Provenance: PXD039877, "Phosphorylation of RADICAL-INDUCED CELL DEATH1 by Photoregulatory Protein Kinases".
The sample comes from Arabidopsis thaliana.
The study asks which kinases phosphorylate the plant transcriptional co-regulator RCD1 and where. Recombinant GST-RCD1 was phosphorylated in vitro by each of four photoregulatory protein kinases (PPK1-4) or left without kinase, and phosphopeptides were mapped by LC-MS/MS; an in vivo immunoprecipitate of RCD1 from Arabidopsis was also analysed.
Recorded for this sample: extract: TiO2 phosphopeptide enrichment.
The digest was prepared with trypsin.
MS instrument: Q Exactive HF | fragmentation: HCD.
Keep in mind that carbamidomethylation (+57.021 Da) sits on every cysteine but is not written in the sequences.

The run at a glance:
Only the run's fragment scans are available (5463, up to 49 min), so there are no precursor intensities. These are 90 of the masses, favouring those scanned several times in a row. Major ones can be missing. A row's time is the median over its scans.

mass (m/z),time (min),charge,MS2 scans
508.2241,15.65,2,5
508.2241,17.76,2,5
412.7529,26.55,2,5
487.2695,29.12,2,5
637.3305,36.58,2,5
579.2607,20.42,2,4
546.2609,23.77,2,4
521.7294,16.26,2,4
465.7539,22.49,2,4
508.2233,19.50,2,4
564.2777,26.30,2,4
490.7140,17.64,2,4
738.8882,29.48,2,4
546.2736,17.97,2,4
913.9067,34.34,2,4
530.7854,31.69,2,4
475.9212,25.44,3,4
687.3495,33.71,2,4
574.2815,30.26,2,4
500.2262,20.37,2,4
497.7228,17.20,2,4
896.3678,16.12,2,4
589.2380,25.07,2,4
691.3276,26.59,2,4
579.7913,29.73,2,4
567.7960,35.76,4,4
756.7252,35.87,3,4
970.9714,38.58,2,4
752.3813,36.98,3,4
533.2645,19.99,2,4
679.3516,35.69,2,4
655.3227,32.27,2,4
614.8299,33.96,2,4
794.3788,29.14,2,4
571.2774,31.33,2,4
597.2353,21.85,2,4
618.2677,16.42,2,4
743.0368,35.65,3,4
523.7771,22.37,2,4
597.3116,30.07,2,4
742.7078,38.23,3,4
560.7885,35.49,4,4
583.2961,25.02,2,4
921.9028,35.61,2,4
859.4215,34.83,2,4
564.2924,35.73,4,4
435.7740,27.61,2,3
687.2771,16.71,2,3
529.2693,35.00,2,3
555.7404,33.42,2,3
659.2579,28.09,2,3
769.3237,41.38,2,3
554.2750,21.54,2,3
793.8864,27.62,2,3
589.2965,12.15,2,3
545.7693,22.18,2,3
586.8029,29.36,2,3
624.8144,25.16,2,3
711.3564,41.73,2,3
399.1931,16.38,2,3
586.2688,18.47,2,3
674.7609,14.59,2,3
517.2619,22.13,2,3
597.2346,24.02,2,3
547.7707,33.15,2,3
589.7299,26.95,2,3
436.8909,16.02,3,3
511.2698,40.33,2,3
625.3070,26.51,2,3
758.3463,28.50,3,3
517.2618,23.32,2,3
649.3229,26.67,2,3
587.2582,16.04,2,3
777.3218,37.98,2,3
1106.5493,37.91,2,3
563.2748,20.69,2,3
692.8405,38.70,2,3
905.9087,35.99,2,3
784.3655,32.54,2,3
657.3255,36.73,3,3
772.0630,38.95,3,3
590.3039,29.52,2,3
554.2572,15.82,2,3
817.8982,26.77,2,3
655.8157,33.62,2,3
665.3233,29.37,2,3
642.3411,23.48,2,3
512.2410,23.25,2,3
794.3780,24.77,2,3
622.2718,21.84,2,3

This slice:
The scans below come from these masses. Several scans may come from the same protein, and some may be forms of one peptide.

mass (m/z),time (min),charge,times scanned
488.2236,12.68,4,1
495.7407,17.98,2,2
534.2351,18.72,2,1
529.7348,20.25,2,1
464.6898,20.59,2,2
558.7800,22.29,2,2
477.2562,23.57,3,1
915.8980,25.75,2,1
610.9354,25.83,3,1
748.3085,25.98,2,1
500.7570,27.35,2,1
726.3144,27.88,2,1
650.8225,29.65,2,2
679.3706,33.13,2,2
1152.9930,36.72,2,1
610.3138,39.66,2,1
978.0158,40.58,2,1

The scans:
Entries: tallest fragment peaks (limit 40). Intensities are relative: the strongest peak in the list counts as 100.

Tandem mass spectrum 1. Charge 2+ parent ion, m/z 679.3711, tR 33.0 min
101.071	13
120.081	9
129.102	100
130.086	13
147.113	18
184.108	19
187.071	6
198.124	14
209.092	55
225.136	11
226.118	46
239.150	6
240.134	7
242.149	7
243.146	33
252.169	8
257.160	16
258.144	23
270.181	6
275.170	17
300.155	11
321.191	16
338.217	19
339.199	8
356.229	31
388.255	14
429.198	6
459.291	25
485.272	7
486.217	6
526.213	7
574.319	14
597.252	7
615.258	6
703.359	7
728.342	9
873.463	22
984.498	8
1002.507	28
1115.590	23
Leading candidate: NKLEGLEDALQK
ID confidence: 99%
Protein: Keratin, type II cytoskeletal 6A (KRT6A, P02538, Homo sapiens) (or a close relative), a common contaminant
Identified fragments: 101.07 is imm(Q), 129.10 is y1-H2O+, 130.09 is y1-NH3+, 147.11 is y1+, 187.07 is EG internal, 225.14 is b2-H2O+, 226.12 is b2-NH3+, 242.15 is LQ internal, 243.15 is b2+, 257.16 is y2-H2O+, 258.14 is y2-NH3+, 275.17 is y2+, 300.16 is LEG internal, 338.22 is b3-H2O+, 339.20 is b3-NH3+, 356.23 is b3+, 388.26 is y3+, 429.20 is EGLE internal, 459.29 is y4+, 485.27 is b4+, 574.32 is y5+, 703.36 is y6+, 873.46 is y8+, 984.50 is y9-H2O+, 1002.51 is y9+, 1115.59 is y10+

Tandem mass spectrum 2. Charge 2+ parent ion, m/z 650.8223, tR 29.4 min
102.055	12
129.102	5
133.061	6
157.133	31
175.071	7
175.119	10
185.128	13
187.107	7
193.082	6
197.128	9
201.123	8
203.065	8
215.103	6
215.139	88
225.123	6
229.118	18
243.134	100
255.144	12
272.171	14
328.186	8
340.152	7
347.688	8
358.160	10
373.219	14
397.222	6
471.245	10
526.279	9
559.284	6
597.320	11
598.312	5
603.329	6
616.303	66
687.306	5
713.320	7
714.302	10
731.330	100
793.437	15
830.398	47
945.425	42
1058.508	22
Leading candidate: LEIDVN[Deamidated]GGETPR
ID confidence: 99%
Protein: Inactive poly [ADP-ribose] polymerase RCD1 (RCD1, Q8RY59)
Identified fragments: 102.06 is imm(E), 175.12 is y1+, 187.11 is DV-CO internal, 201.12 is ID-CO internal, 215.10 is DV internal, 215.14 is a2+, 225.12 is b2-H2O+, 229.12 is ID internal, 243.13 is b2+, 255.14 is y2-NH3+, 272.17 is y2+, 328.19 is IDV internal, 340.15 is EID-H2O internal, 358.16 is EID internal, 373.22 is y3+, 471.25 is b4+, 559.28 is y5+, 616.30 is y6+, 713.32 is y7-H2O+, 714.30 is y7-NH3+, 731.33 is y7+, 830.40 is y8+, 945.43 is y9+, 1058.51 is y10+

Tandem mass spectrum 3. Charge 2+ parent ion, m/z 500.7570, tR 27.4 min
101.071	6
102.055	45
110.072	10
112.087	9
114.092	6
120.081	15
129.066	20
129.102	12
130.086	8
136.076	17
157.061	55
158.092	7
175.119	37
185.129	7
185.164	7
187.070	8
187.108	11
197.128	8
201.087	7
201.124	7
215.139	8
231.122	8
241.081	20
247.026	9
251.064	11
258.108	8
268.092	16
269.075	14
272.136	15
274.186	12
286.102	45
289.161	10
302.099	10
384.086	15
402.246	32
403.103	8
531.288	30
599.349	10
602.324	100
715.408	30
Leading candidate: [Formyl]-QEIAEINR
ID confidence: 80%
Runners-up: none of these (20%)
Protein: Keratin, type II cytoskeletal 6A (KRT6A, P02538, Homo sapiens) (or a close relative), a common contaminant, if the peptide is right
Identified fragments: 101.07 is imm(Q), 102.06 is imm(E), 112.09 is imm(R-NH3), 129.07 is a1+, 157.06 is b1+, 158.09 is y1-NH3+, 175.12 is y1+, 185.13 is IA internal, 201.09 is AE internal, 258.11 is a2+, 268.09 is b2-H2O+, 269.08 is b2-NH3+, 272.14 is y2-NH3+, 286.10 is b2+, 289.16 is y2+, 402.25 is y3+, 531.29 is y4+, 602.32 is y5+, 715.41 is y6+

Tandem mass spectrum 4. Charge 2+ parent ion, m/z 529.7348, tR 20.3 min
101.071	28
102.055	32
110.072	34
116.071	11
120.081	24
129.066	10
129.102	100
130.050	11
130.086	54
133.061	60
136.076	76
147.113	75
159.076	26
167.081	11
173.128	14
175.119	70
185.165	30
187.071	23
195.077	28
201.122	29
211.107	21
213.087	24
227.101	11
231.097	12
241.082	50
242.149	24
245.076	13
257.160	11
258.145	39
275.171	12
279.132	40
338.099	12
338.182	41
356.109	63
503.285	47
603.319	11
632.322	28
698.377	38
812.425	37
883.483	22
Leading candidate: [Gln->pyro-Glu]-QEDAEDLQK
ID confidence: 99%
Protein: Signal recognition particle subunit SRP54, chloroplastic (FFC, P37107)
Identified fragments: 101.07 is imm(Q), 102.06 is imm(E), 129.10 is y1-H2O+, 130.09 is y1-NH3+, 147.11 is y1+, 213.09 is a2+, 241.08 is b2+, 257.16 is y2-H2O+, 258.15 is y2-NH3+, 275.17 is y2+, 338.10 is b3-H2O+, 356.11 is b3+, 503.29 is y4+, 632.32 is y5+

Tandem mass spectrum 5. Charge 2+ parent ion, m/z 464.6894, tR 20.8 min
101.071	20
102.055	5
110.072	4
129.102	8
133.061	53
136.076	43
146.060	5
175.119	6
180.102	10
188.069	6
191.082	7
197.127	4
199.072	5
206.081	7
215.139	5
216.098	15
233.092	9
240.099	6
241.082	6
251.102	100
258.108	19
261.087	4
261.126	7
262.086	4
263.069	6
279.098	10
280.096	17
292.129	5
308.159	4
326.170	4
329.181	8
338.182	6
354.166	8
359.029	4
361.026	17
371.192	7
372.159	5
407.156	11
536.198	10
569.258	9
Leading candidate: DYQELM[Oxidation]N
ID confidence: 99%
Protein: Keratin, type II cytoskeletal 1 (KRT1, P04264, Homo sapiens) (or a close relative), a common contaminant
Identified fragments: 101.07 is imm(Q), 102.06 is imm(E), 133.06 is y1+, 136.08 is imm(Y), 216.10 is y2-CH4SO+, 240.10 is QE-H2O internal, 251.10 is a2+, 258.11 is QE internal, 261.09 is b2-H2O+, 261.13 is LM[Oxidation] internal, 262.09 is y2-H2O+, 263.07 is y2-NH3+, 279.10 is b2+, 280.10 is y2+, 292.13 is YQ internal, 329.18 is y3-CH4SO+, 371.19 is QEL internal, 407.16 is b3+, 536.20 is b4+

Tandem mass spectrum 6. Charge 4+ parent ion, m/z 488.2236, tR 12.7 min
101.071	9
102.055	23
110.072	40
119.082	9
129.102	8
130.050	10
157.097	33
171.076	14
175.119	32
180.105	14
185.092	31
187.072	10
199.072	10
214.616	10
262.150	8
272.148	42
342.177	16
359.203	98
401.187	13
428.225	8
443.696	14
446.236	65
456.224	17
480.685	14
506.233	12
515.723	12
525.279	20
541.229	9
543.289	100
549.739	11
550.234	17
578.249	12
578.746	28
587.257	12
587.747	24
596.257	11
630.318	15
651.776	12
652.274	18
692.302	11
Leading candidate: Q[Deamidated]SLGHGQ[Deamidated]HGSGSGQSPSPSR
ID confidence: 30%
Runners-up: Q[Deamidated]SLGHGQHGSGSGQ[Deamidated]SPSPSR (30%); QSLGHGQ[Deamidated]HGSGSGQ[Deamidated]SPSPSR (25%); none of these (15%)
Protein: Hornerin (HRNR, Q86YZ3, Homo sapiens), a common contaminant
Identified fragments under the best match: 101.07 is imm(Q), 102.06 is a1+, 110.07 is imm(H), 157.10 is SP-CO internal, 175.12 is y1+, 180.11 is y3++, 185.09 is SP internal, 187.07 is GQ[Deamidated] internal, 199.07 is b2-H2O+, 214.62 is y4-H2O++, 262.15 is y2+, 272.15 is y5++, 342.18 is y3-NH3+, 359.20 is y3+, 428.23 is y4-H2O+, 443.70 is b9-H2O++, 446.24 is y4+, 506.23 is b5-H2O+, 515.72 is b11-H2O++, 525.28 is y5-H2O+, 543.29 is y5+, 587.75 is b13-H2O++, 630.32 is y6+, 651.78 is b14-H2O++, 652.27 is b14-NH3++, 692.30 is b7-H2O+

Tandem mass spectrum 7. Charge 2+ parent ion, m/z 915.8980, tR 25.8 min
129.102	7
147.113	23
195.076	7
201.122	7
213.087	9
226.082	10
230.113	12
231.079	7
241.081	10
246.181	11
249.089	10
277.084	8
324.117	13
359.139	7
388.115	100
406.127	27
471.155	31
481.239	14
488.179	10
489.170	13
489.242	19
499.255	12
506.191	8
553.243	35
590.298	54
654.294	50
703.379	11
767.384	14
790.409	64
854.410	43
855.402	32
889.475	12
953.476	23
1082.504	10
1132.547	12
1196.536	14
Leading candidate: EEM[Oxidation]TQNEVSITCM[Oxidation]VK
ID confidence: 99%
Identified fragments: 129.10 is y1-H2O+, 147.11 is y1+, 201.12 is SI internal, 230.11 is TQ internal, 231.08 is M[Oxidation]T-H2O internal, 241.08 is b2-H2O+, 246.18 is y2+, 249.09 is M[Oxidation]T internal, 277.08 is EM[Oxidation] internal, 388.12 is b3-H2O+, 406.13 is b3+, 489.17 is b4-H2O+, 506.19 is EM[Oxidation]TQ internal, 553.24 is y4+, 590.30 is y5-CH4SO+, 654.29 is y5+, 703.38 is y6-CH4SO+, 767.38 is y6+, 790.41 is y7-CH4SO+, 854.41 is y7+, 889.48 is y8-CH4SO+, 953.48 is y8+

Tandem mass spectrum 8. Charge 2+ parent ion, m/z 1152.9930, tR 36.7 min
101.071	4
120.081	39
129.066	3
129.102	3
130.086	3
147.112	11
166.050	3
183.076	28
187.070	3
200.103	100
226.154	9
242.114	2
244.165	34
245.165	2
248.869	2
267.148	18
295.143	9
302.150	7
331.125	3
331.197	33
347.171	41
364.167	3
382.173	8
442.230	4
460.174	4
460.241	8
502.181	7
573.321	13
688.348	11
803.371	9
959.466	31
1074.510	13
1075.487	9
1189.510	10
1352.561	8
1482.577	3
Leading candidate: AQFFSGGEEYDN[Deamidated]GVDDIESPK
ID confidence: 99%
Protein: Inactive poly [ADP-ribose] polymerase RCD1 (RCD1, Q8RY59)
Identified fragments: 101.07 is imm(Q), 120.08 is imm(F), 129.10 is y1-H2O+, 130.09 is y1-NH3+, 147.11 is y1+, 183.08 is b2-NH3+, 187.07 is GE internal, 200.10 is b2+, 226.15 is y2-H2O+, 244.17 is y2+, 267.15 is FF-CO internal, 295.14 is FF internal, 331.13 is SGGE internal, 331.20 is y3+, 347.17 is b3+, 364.17 is FFS-H2O internal, 382.17 is FFS internal, 442.23 is y4-H2O+, 460.24 is y4+, 573.32 is y5+, 688.35 is y6+, 803.37 is y7+, 959.47 is y9+, 1074.51 is y10+, 1189.51 is y11+, 1352.56 is y12+

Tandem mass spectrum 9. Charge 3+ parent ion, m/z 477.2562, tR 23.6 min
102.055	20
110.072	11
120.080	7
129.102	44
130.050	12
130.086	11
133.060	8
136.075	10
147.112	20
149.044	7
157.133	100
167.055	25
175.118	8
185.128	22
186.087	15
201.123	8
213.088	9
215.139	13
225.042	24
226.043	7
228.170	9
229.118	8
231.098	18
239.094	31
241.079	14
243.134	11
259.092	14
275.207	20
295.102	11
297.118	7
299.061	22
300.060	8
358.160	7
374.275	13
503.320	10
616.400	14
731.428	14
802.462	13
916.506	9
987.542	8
Leading candidate: LEEAAQGN[Deamidated]LKEVK
ID confidence: 90%
Runners-up: LEEAAQ[Deamidated]GNLKEVK (5%)
Protein: Nucleic acid-binding, OB-fold-like protein (At1g52950, Q9C926)
Identified fragments under the best match: 102.06 is imm(E), 129.10 is y1-H2O+, 130.09 is y1-NH3+, 147.11 is y1+, 215.14 is a2+, 228.17 is y2-H2O+, 243.13 is b2+, 503.32 is y4+, 616.40 is y5+, 731.43 is y6+, 916.51 is y8+, 987.54 is y9+

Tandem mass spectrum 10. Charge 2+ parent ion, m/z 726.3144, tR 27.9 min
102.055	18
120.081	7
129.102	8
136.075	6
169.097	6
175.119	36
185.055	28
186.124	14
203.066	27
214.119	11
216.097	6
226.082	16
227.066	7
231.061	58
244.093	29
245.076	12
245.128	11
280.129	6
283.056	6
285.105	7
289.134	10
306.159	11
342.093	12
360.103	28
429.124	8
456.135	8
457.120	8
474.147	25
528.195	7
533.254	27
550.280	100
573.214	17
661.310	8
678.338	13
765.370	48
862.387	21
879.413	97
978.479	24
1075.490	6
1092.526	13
Leading candidate: DDENVNSQPFMR
ID confidence: 99%
Protein: Ribulose bisphosphate carboxylase large chain (rbcL, O03042) (or a close relative)
Identified fragments: 102.06 is imm(E), 120.08 is imm(F), 175.12 is y1+, 186.12 is NV-CO internal, 203.07 is a2+, 214.12 is NV internal, 216.10 is SQ internal, 226.08 is EN-H2O internal, 227.07 is DE-H2O internal, 231.06 is b2+, 244.09 is EN internal, 245.08 is DE internal, 245.13 is PF internal, 289.13 is y2-NH3+, 306.16 is y2+, 342.09 is b3-H2O+, 360.10 is b3+, 456.14 is b4-H2O+, 457.12 is b4-NH3+, 474.15 is b4+, 533.25 is y4-NH3+, 550.28 is y4+, 573.21 is b5+, 661.31 is y5-NH3+, 678.34 is y5+, 765.37 is y6+, 862.39 is y7-NH3+, 879.41 is y7+, 978.48 is y8+, 1075.49 is y9-NH3+, 1092.53 is y9+

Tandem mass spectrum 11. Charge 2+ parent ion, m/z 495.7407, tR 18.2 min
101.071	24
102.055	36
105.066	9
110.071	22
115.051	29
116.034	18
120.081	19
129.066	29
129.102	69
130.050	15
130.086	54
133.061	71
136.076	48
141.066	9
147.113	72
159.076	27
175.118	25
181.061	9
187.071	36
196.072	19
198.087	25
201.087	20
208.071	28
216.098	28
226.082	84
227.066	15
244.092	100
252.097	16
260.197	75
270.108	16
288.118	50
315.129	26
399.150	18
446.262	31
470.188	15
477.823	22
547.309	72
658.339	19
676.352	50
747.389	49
Leading candidate: [Formyl]-SQAETGEIK
ID confidence: 80%
Runners-up: S[Formyl]QAETGEIK (5%)
Protein: Ribulose bisphosphate carboxylase large chain (rbcL, O03042)
Identified fragments under the best match: 101.07 is imm(Q), 102.06 is imm(E), 116.03 is b1+, 129.10 is y1-H2O+, 130.09 is y1-NH3+, 141.07 is TG-H2O internal, 147.11 is y1+, 159.08 is TG internal, 187.07 is GE internal, 201.09 is AE internal, 216.10 is a2+, 226.08 is b2-H2O+, 227.07 is b2-NH3+, 244.09 is b2+, 260.20 is y2+, 270.11 is ETG-H2O internal, 288.12 is ETG internal, 315.13 is b3+, 446.26 is y4+, 547.31 is y5+, 658.34 is y6-H2O+, 676.35 is y6+, 747.39 is y7+

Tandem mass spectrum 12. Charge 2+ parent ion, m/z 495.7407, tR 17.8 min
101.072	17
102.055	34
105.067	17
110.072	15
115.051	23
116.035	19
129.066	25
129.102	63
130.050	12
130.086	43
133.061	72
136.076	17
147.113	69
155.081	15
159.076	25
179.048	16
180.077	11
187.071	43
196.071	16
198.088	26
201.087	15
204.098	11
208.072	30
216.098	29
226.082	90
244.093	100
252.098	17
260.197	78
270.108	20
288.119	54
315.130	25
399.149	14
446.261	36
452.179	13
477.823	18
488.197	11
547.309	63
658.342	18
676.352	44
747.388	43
Leading candidate: [Formyl]-SQAETGEIK
ID confidence: 85%
Runners-up: none of these (15%)
Protein: Ribulose bisphosphate carboxylase large chain (rbcL, O03042)
Identified fragments: 101.07 is imm(Q), 102.06 is imm(E), 116.04 is b1+, 129.10 is y1-H2O+, 130.09 is y1-NH3+, 147.11 is y1+, 159.08 is TG internal, 187.07 is GE internal, 201.09 is AE internal, 216.10 is a2+, 226.08 is b2-H2O+, 244.09 is b2+, 260.20 is y2+, 270.11 is ETG-H2O internal, 288.12 is ETG internal, 315.13 is b3+, 446.26 is y4+, 547.31 is y5+, 658.34 is y6-H2O+, 676.35 is y6+, 747.39 is y7+

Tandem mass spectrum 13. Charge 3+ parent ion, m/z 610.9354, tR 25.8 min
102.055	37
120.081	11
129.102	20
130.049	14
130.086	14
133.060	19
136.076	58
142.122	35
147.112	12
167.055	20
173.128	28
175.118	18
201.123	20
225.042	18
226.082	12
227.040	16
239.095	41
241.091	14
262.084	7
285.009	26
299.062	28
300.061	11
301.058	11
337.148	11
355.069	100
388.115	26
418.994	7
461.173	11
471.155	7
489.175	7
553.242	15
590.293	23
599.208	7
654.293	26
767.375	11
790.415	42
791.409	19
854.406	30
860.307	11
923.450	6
Same neutral mass as scan 7, in a different charge state and at about the same time. Shared peaks include scan 7's y1+, y4+, y5+, y6+ and y7+.
Leading candidate: EEM[Oxidation]TQNEVSITCM[Oxidation]VK
ID confidence: 90%
Identified fragments: 102.06 is a1+, 129.10 is y1-H2O+, 130.09 is y1-NH3+, 147.11 is y1+, 388.12 is b3-H2O+, 553.24 is y4+, 590.29 is y5-CH4SO+, 654.29 is y5+, 767.38 is y6+, 854.41 is y7+, 860.31 is b7-H2O+

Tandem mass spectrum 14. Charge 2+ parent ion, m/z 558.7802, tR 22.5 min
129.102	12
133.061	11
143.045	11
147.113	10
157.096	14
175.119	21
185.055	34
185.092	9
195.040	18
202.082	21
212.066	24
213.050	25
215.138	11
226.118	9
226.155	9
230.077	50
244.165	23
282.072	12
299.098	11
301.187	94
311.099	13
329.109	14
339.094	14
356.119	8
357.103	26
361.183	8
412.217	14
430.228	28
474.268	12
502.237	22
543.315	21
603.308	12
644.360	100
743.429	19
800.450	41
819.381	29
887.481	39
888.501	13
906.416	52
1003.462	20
Leading candidate: DNSGVTLEGPK
ID confidence: 99%
Protein: Inactive poly [ADP-ribose] polymerase RCD1 (RCD1, Q8RY59)
Identified fragments: 129.10 is y1-H2O+, 147.11 is y1+, 157.10 is GV internal, 202.08 is a2+, 212.07 is b2-H2O+, 213.05 is b2-NH3+, 215.14 is TL internal, 226.16 is y2-H2O+, 230.08 is b2+, 244.17 is y2+, 299.10 is b3-H2O+, 301.19 is y3+, 356.12 is b4-H2O+, 357.10 is b4-NH3+, 412.22 is y4-H2O+, 430.23 is y4+, 543.32 is y5+, 644.36 is y6+, 743.43 is y7+, 800.45 is y8+, 887.48 is y9+

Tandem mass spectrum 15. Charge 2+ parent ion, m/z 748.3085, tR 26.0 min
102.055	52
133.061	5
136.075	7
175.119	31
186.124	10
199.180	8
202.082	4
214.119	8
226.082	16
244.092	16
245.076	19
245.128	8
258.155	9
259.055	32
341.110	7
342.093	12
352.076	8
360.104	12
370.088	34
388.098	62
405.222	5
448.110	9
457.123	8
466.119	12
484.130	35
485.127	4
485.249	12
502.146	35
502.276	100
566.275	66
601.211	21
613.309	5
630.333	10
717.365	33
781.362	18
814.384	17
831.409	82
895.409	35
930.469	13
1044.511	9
Leading candidate: [Formyl]-DDENVNSQPFM[Oxidation]R
ID confidence: 80%
Runners-up: none of these (20%)
Protein: Ribulose bisphosphate carboxylase large chain (rbcL, O03042) (or a close relative), if the peptide is right
Identified fragments: 102.06 is imm(E), 175.12 is y1+, 186.12 is NV-CO internal, 202.08 is NS internal, 214.12 is NV internal, 226.08 is EN-H2O internal, 244.09 is EN internal, 245.08 is DE internal, 245.13 is PF internal, 258.16 is y2-CH4SO+, 259.06 is b2+, 360.10 is a3+, 370.09 is b3-H2O+, 388.10 is b3+, 405.22 is y3-CH4SO+, 484.13 is b4-H2O+, 502.15 is b4+, 502.28 is y4-CH4SO+, 566.28 is y4+, 601.21 is b5+, 630.33 is y5-CH4SO+, 717.37 is y6-CH4SO+, 781.36 is y6+, 831.41 is y7-CH4SO+, 895.41 is y7+

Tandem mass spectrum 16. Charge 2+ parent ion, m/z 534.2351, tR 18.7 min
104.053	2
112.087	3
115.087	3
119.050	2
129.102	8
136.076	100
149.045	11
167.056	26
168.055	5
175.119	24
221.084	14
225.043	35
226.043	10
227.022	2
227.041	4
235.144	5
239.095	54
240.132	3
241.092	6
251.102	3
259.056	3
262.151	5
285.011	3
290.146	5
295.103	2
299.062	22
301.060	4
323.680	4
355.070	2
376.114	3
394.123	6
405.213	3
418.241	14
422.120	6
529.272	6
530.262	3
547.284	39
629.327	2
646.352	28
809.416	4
Leading candidate: [Formyl]-DDYVEKDR
ID confidence: 90%
Protein: Ribulose bisphosphate carboxylase large chain (rbcL, O03042)
Identified fragments: 112.09 is imm(R-NH3), 136.08 is imm(Y), 175.12 is y1+, 259.06 is b2+, 290.15 is y2+, 323.68 is y5++, 394.12 is a3+, 405.21 is y6++, 418.24 is y3+, 422.12 is b3+, 529.27 is y4-H2O+, 530.26 is y4-NH3+, 547.28 is y4+, 629.33 is y5-NH3+, 646.35 is y5+, 809.42 is y6+

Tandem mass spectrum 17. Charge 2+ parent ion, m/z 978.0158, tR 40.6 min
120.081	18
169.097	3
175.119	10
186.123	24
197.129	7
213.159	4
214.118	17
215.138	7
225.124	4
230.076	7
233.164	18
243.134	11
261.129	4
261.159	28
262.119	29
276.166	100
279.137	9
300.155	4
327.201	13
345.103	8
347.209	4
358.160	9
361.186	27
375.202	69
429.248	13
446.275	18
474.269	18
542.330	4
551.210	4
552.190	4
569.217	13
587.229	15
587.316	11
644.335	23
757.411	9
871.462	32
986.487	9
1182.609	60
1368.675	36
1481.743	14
Leading candidate: IFNVLGEPVDNLGPVDTR
ID confidence: 99%
Protein: ATP synthase subunit beta, chloroplastic (atpB, P19366)
Identified fragments: 120.08 is imm(F), 175.12 is y1+, 186.12 is NV-CO internal, 197.13 is PV internal, 213.16 is VL internal, 214.12 is NV internal, 230.08 is DN internal, 233.16 is a2+, 261.16 is b2+, 262.12 is FN internal, 276.17 is y2+, 300.16 is LGE internal, 327.20 is NVL internal, 347.21 is a3+, 361.19 is FNV internal, 375.20 is b3+, 446.28 is a4+, 474.27 is b4+, 587.32 is y5+, 644.34 is y6+, 757.41 is y7+, 871.46 is y8+, 986.49 is y9+, 1182.61 is y11+, 1368.68 is y13+, 1481.74 is y14+

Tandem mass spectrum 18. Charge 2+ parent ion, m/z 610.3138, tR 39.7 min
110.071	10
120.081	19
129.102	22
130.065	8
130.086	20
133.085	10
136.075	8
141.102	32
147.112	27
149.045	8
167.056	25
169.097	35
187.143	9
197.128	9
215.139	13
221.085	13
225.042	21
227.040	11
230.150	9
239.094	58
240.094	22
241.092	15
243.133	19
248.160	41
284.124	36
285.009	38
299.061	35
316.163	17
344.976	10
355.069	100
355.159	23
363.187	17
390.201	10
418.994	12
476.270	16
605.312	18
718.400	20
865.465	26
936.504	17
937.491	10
Leading candidate: [Formyl]-SAPAFIELDTK
ID confidence: 85%
Runners-up: none of these (15%)
Protein: ATP synthase subunit beta, chloroplastic (atpB, P19366)
Identified fragments: 120.08 is imm(F), 129.10 is y1-H2O+, 130.09 is y1-NH3+, 147.11 is y1+, 230.15 is y2-H2O+, 248.16 is y2+, 284.12 is b3+, 316.16 is PAF internal, 355.16 is b4+, 363.19 is y3+, 390.20 is FIE internal, 476.27 is y4+, 605.31 is y5+, 718.40 is y6+, 865.47 is y7+, 936.50 is y8+

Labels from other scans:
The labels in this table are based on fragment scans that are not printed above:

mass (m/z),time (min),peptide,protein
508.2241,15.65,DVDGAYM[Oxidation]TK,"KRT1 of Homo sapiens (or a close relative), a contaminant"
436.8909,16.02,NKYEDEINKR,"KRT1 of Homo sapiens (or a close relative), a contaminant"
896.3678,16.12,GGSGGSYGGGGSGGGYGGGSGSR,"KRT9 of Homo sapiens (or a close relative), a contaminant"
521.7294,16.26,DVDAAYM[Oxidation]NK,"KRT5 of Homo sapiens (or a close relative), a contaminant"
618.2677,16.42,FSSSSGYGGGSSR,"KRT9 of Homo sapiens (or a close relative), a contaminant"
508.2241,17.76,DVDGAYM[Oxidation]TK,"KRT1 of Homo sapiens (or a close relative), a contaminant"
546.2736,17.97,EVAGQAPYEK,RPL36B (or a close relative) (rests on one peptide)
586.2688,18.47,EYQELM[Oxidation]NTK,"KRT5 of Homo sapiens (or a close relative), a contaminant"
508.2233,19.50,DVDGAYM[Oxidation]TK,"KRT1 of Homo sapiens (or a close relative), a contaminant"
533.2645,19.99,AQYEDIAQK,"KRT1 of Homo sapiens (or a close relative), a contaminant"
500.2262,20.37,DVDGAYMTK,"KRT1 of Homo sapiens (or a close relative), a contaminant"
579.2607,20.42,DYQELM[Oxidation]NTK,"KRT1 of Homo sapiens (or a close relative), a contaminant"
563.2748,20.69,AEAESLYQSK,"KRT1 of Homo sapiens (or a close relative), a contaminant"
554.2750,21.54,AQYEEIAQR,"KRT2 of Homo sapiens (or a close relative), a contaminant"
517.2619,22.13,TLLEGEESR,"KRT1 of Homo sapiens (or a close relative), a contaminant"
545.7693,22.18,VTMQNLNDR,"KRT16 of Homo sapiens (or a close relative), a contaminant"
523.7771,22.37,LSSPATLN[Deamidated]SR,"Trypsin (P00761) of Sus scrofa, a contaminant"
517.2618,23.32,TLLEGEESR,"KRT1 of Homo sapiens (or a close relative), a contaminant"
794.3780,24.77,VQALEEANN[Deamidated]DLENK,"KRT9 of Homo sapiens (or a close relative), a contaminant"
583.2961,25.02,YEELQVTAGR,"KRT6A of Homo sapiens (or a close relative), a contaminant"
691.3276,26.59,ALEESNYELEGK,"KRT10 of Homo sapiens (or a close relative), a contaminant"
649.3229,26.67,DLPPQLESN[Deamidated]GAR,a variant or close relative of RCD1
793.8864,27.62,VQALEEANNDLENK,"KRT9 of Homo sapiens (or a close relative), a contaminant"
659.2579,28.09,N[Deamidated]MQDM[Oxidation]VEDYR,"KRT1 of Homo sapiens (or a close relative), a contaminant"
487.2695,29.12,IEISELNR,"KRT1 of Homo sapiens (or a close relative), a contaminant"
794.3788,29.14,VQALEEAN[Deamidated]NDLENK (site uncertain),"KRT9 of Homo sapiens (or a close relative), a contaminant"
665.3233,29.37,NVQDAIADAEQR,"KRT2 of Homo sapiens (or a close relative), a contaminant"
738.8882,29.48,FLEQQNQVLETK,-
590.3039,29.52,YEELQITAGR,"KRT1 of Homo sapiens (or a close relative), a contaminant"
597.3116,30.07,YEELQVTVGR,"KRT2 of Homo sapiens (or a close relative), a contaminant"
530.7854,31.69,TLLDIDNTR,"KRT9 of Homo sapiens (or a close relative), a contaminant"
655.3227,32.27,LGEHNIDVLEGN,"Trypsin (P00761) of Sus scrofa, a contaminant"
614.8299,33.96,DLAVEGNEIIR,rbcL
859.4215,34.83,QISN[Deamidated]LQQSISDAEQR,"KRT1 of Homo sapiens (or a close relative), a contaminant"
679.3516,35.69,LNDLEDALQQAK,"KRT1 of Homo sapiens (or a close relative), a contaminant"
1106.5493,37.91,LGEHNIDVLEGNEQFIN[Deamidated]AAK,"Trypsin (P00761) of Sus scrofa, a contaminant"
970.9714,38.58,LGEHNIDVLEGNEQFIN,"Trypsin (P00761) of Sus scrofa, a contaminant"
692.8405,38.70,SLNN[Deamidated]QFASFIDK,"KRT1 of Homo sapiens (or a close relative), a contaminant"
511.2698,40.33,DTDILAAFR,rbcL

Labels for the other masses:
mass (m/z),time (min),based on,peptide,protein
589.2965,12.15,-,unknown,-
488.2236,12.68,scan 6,Q[Deamidated]SLGHGQ[Deamidated]HGSGSGQSPSPSR (site uncertain),"HRNR of Homo sapiens, a contaminant"
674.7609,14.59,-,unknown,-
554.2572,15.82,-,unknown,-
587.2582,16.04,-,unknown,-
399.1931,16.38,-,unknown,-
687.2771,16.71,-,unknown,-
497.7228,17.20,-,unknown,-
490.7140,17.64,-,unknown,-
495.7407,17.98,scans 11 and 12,[Formyl]-SQAETGEIK,rbcL
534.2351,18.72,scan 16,[Formyl]-DDYVEKDR,rbcL
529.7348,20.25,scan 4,[Gln->pyro-Glu]-QEDAEDLQK,FFC
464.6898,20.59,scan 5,DYQELM[Oxidation]N,"KRT1 of Homo sapiens (or a close relative), a contaminant"
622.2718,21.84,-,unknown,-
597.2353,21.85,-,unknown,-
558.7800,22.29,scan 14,DNSGVTLEGPK,RCD1
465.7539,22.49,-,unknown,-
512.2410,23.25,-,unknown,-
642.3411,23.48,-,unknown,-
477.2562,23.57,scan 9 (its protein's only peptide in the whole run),LEEAAQGN[Deamidated]LKEVK (site uncertain),"Nucleic acid-binding, OB-fold-like protein (Q9C926) (rests on one peptide)"
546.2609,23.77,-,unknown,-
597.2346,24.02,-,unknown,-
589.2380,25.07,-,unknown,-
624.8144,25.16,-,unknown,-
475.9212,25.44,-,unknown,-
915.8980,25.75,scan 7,EEM[Oxidation]TQNEVSITCM[Oxidation]VK,-
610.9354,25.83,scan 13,EEM[Oxidation]TQNEVSITCM[Oxidation]VK,-
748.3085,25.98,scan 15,[Formyl]-DDENVNSQPFM[Oxidation]R (uncertain),"rbcL (or a close relative), if the peptide is right"
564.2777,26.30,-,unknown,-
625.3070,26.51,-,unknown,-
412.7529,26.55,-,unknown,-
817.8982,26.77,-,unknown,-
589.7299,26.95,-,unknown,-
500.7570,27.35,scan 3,[Formyl]-QEIAEINR (uncertain),"KRT6A of Homo sapiens (or a close relative), a contaminant, if the peptide is right"
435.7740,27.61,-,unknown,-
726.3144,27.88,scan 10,DDENVNSQPFMR,rbcL (or a close relative)
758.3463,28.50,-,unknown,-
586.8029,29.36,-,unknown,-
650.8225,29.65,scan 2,LEIDVN[Deamidated]GGETPR,RCD1
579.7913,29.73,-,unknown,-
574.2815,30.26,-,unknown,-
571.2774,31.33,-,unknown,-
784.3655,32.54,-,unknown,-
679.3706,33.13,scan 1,NKLEGLEDALQK,"KRT6A of Homo sapiens (or a close relative), a contaminant"
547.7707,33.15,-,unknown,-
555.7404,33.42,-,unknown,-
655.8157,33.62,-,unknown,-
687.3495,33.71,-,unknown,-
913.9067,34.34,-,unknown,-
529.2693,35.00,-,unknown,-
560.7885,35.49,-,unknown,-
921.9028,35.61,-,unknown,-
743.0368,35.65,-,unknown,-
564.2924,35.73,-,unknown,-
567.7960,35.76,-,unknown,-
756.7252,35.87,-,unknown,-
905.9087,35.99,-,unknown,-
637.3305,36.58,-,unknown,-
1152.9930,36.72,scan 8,AQFFSGGEEYDN[Deamidated]GVDDIESPK,RCD1
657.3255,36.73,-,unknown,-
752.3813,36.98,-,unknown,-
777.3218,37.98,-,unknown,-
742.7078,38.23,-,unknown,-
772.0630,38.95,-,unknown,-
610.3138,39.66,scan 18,[Formyl]-SAPAFIELDTK,atpB
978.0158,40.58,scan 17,IFNVLGEPVDNLGPVDTR,atpB
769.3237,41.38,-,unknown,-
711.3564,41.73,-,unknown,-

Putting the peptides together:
- Scans 2, 8 and 14: 3 peptides of Inactive poly [ADP-ribose] polymerase RCD1 (RCD1, Q8RY59). These scans cover residues 195-206, 407-427 and 465-475 of its 589 residues.
- Scans 10, 11, 12 and 16: 3 peptides of Ribulose bisphosphate carboxylase large chain (rbcL, O03042). These scans cover residues 202-213, 228-236 and 351-358 of its 479 residues. 1 of the peptides could also come from a close relative. Scan 15 may belong here too.
- Scans 17 and 18: 2 peptides of ATP synthase subunit beta, chloroplastic (atpB, P19366). These scans cover residues 110-127 and 135-145 of its 498 residues.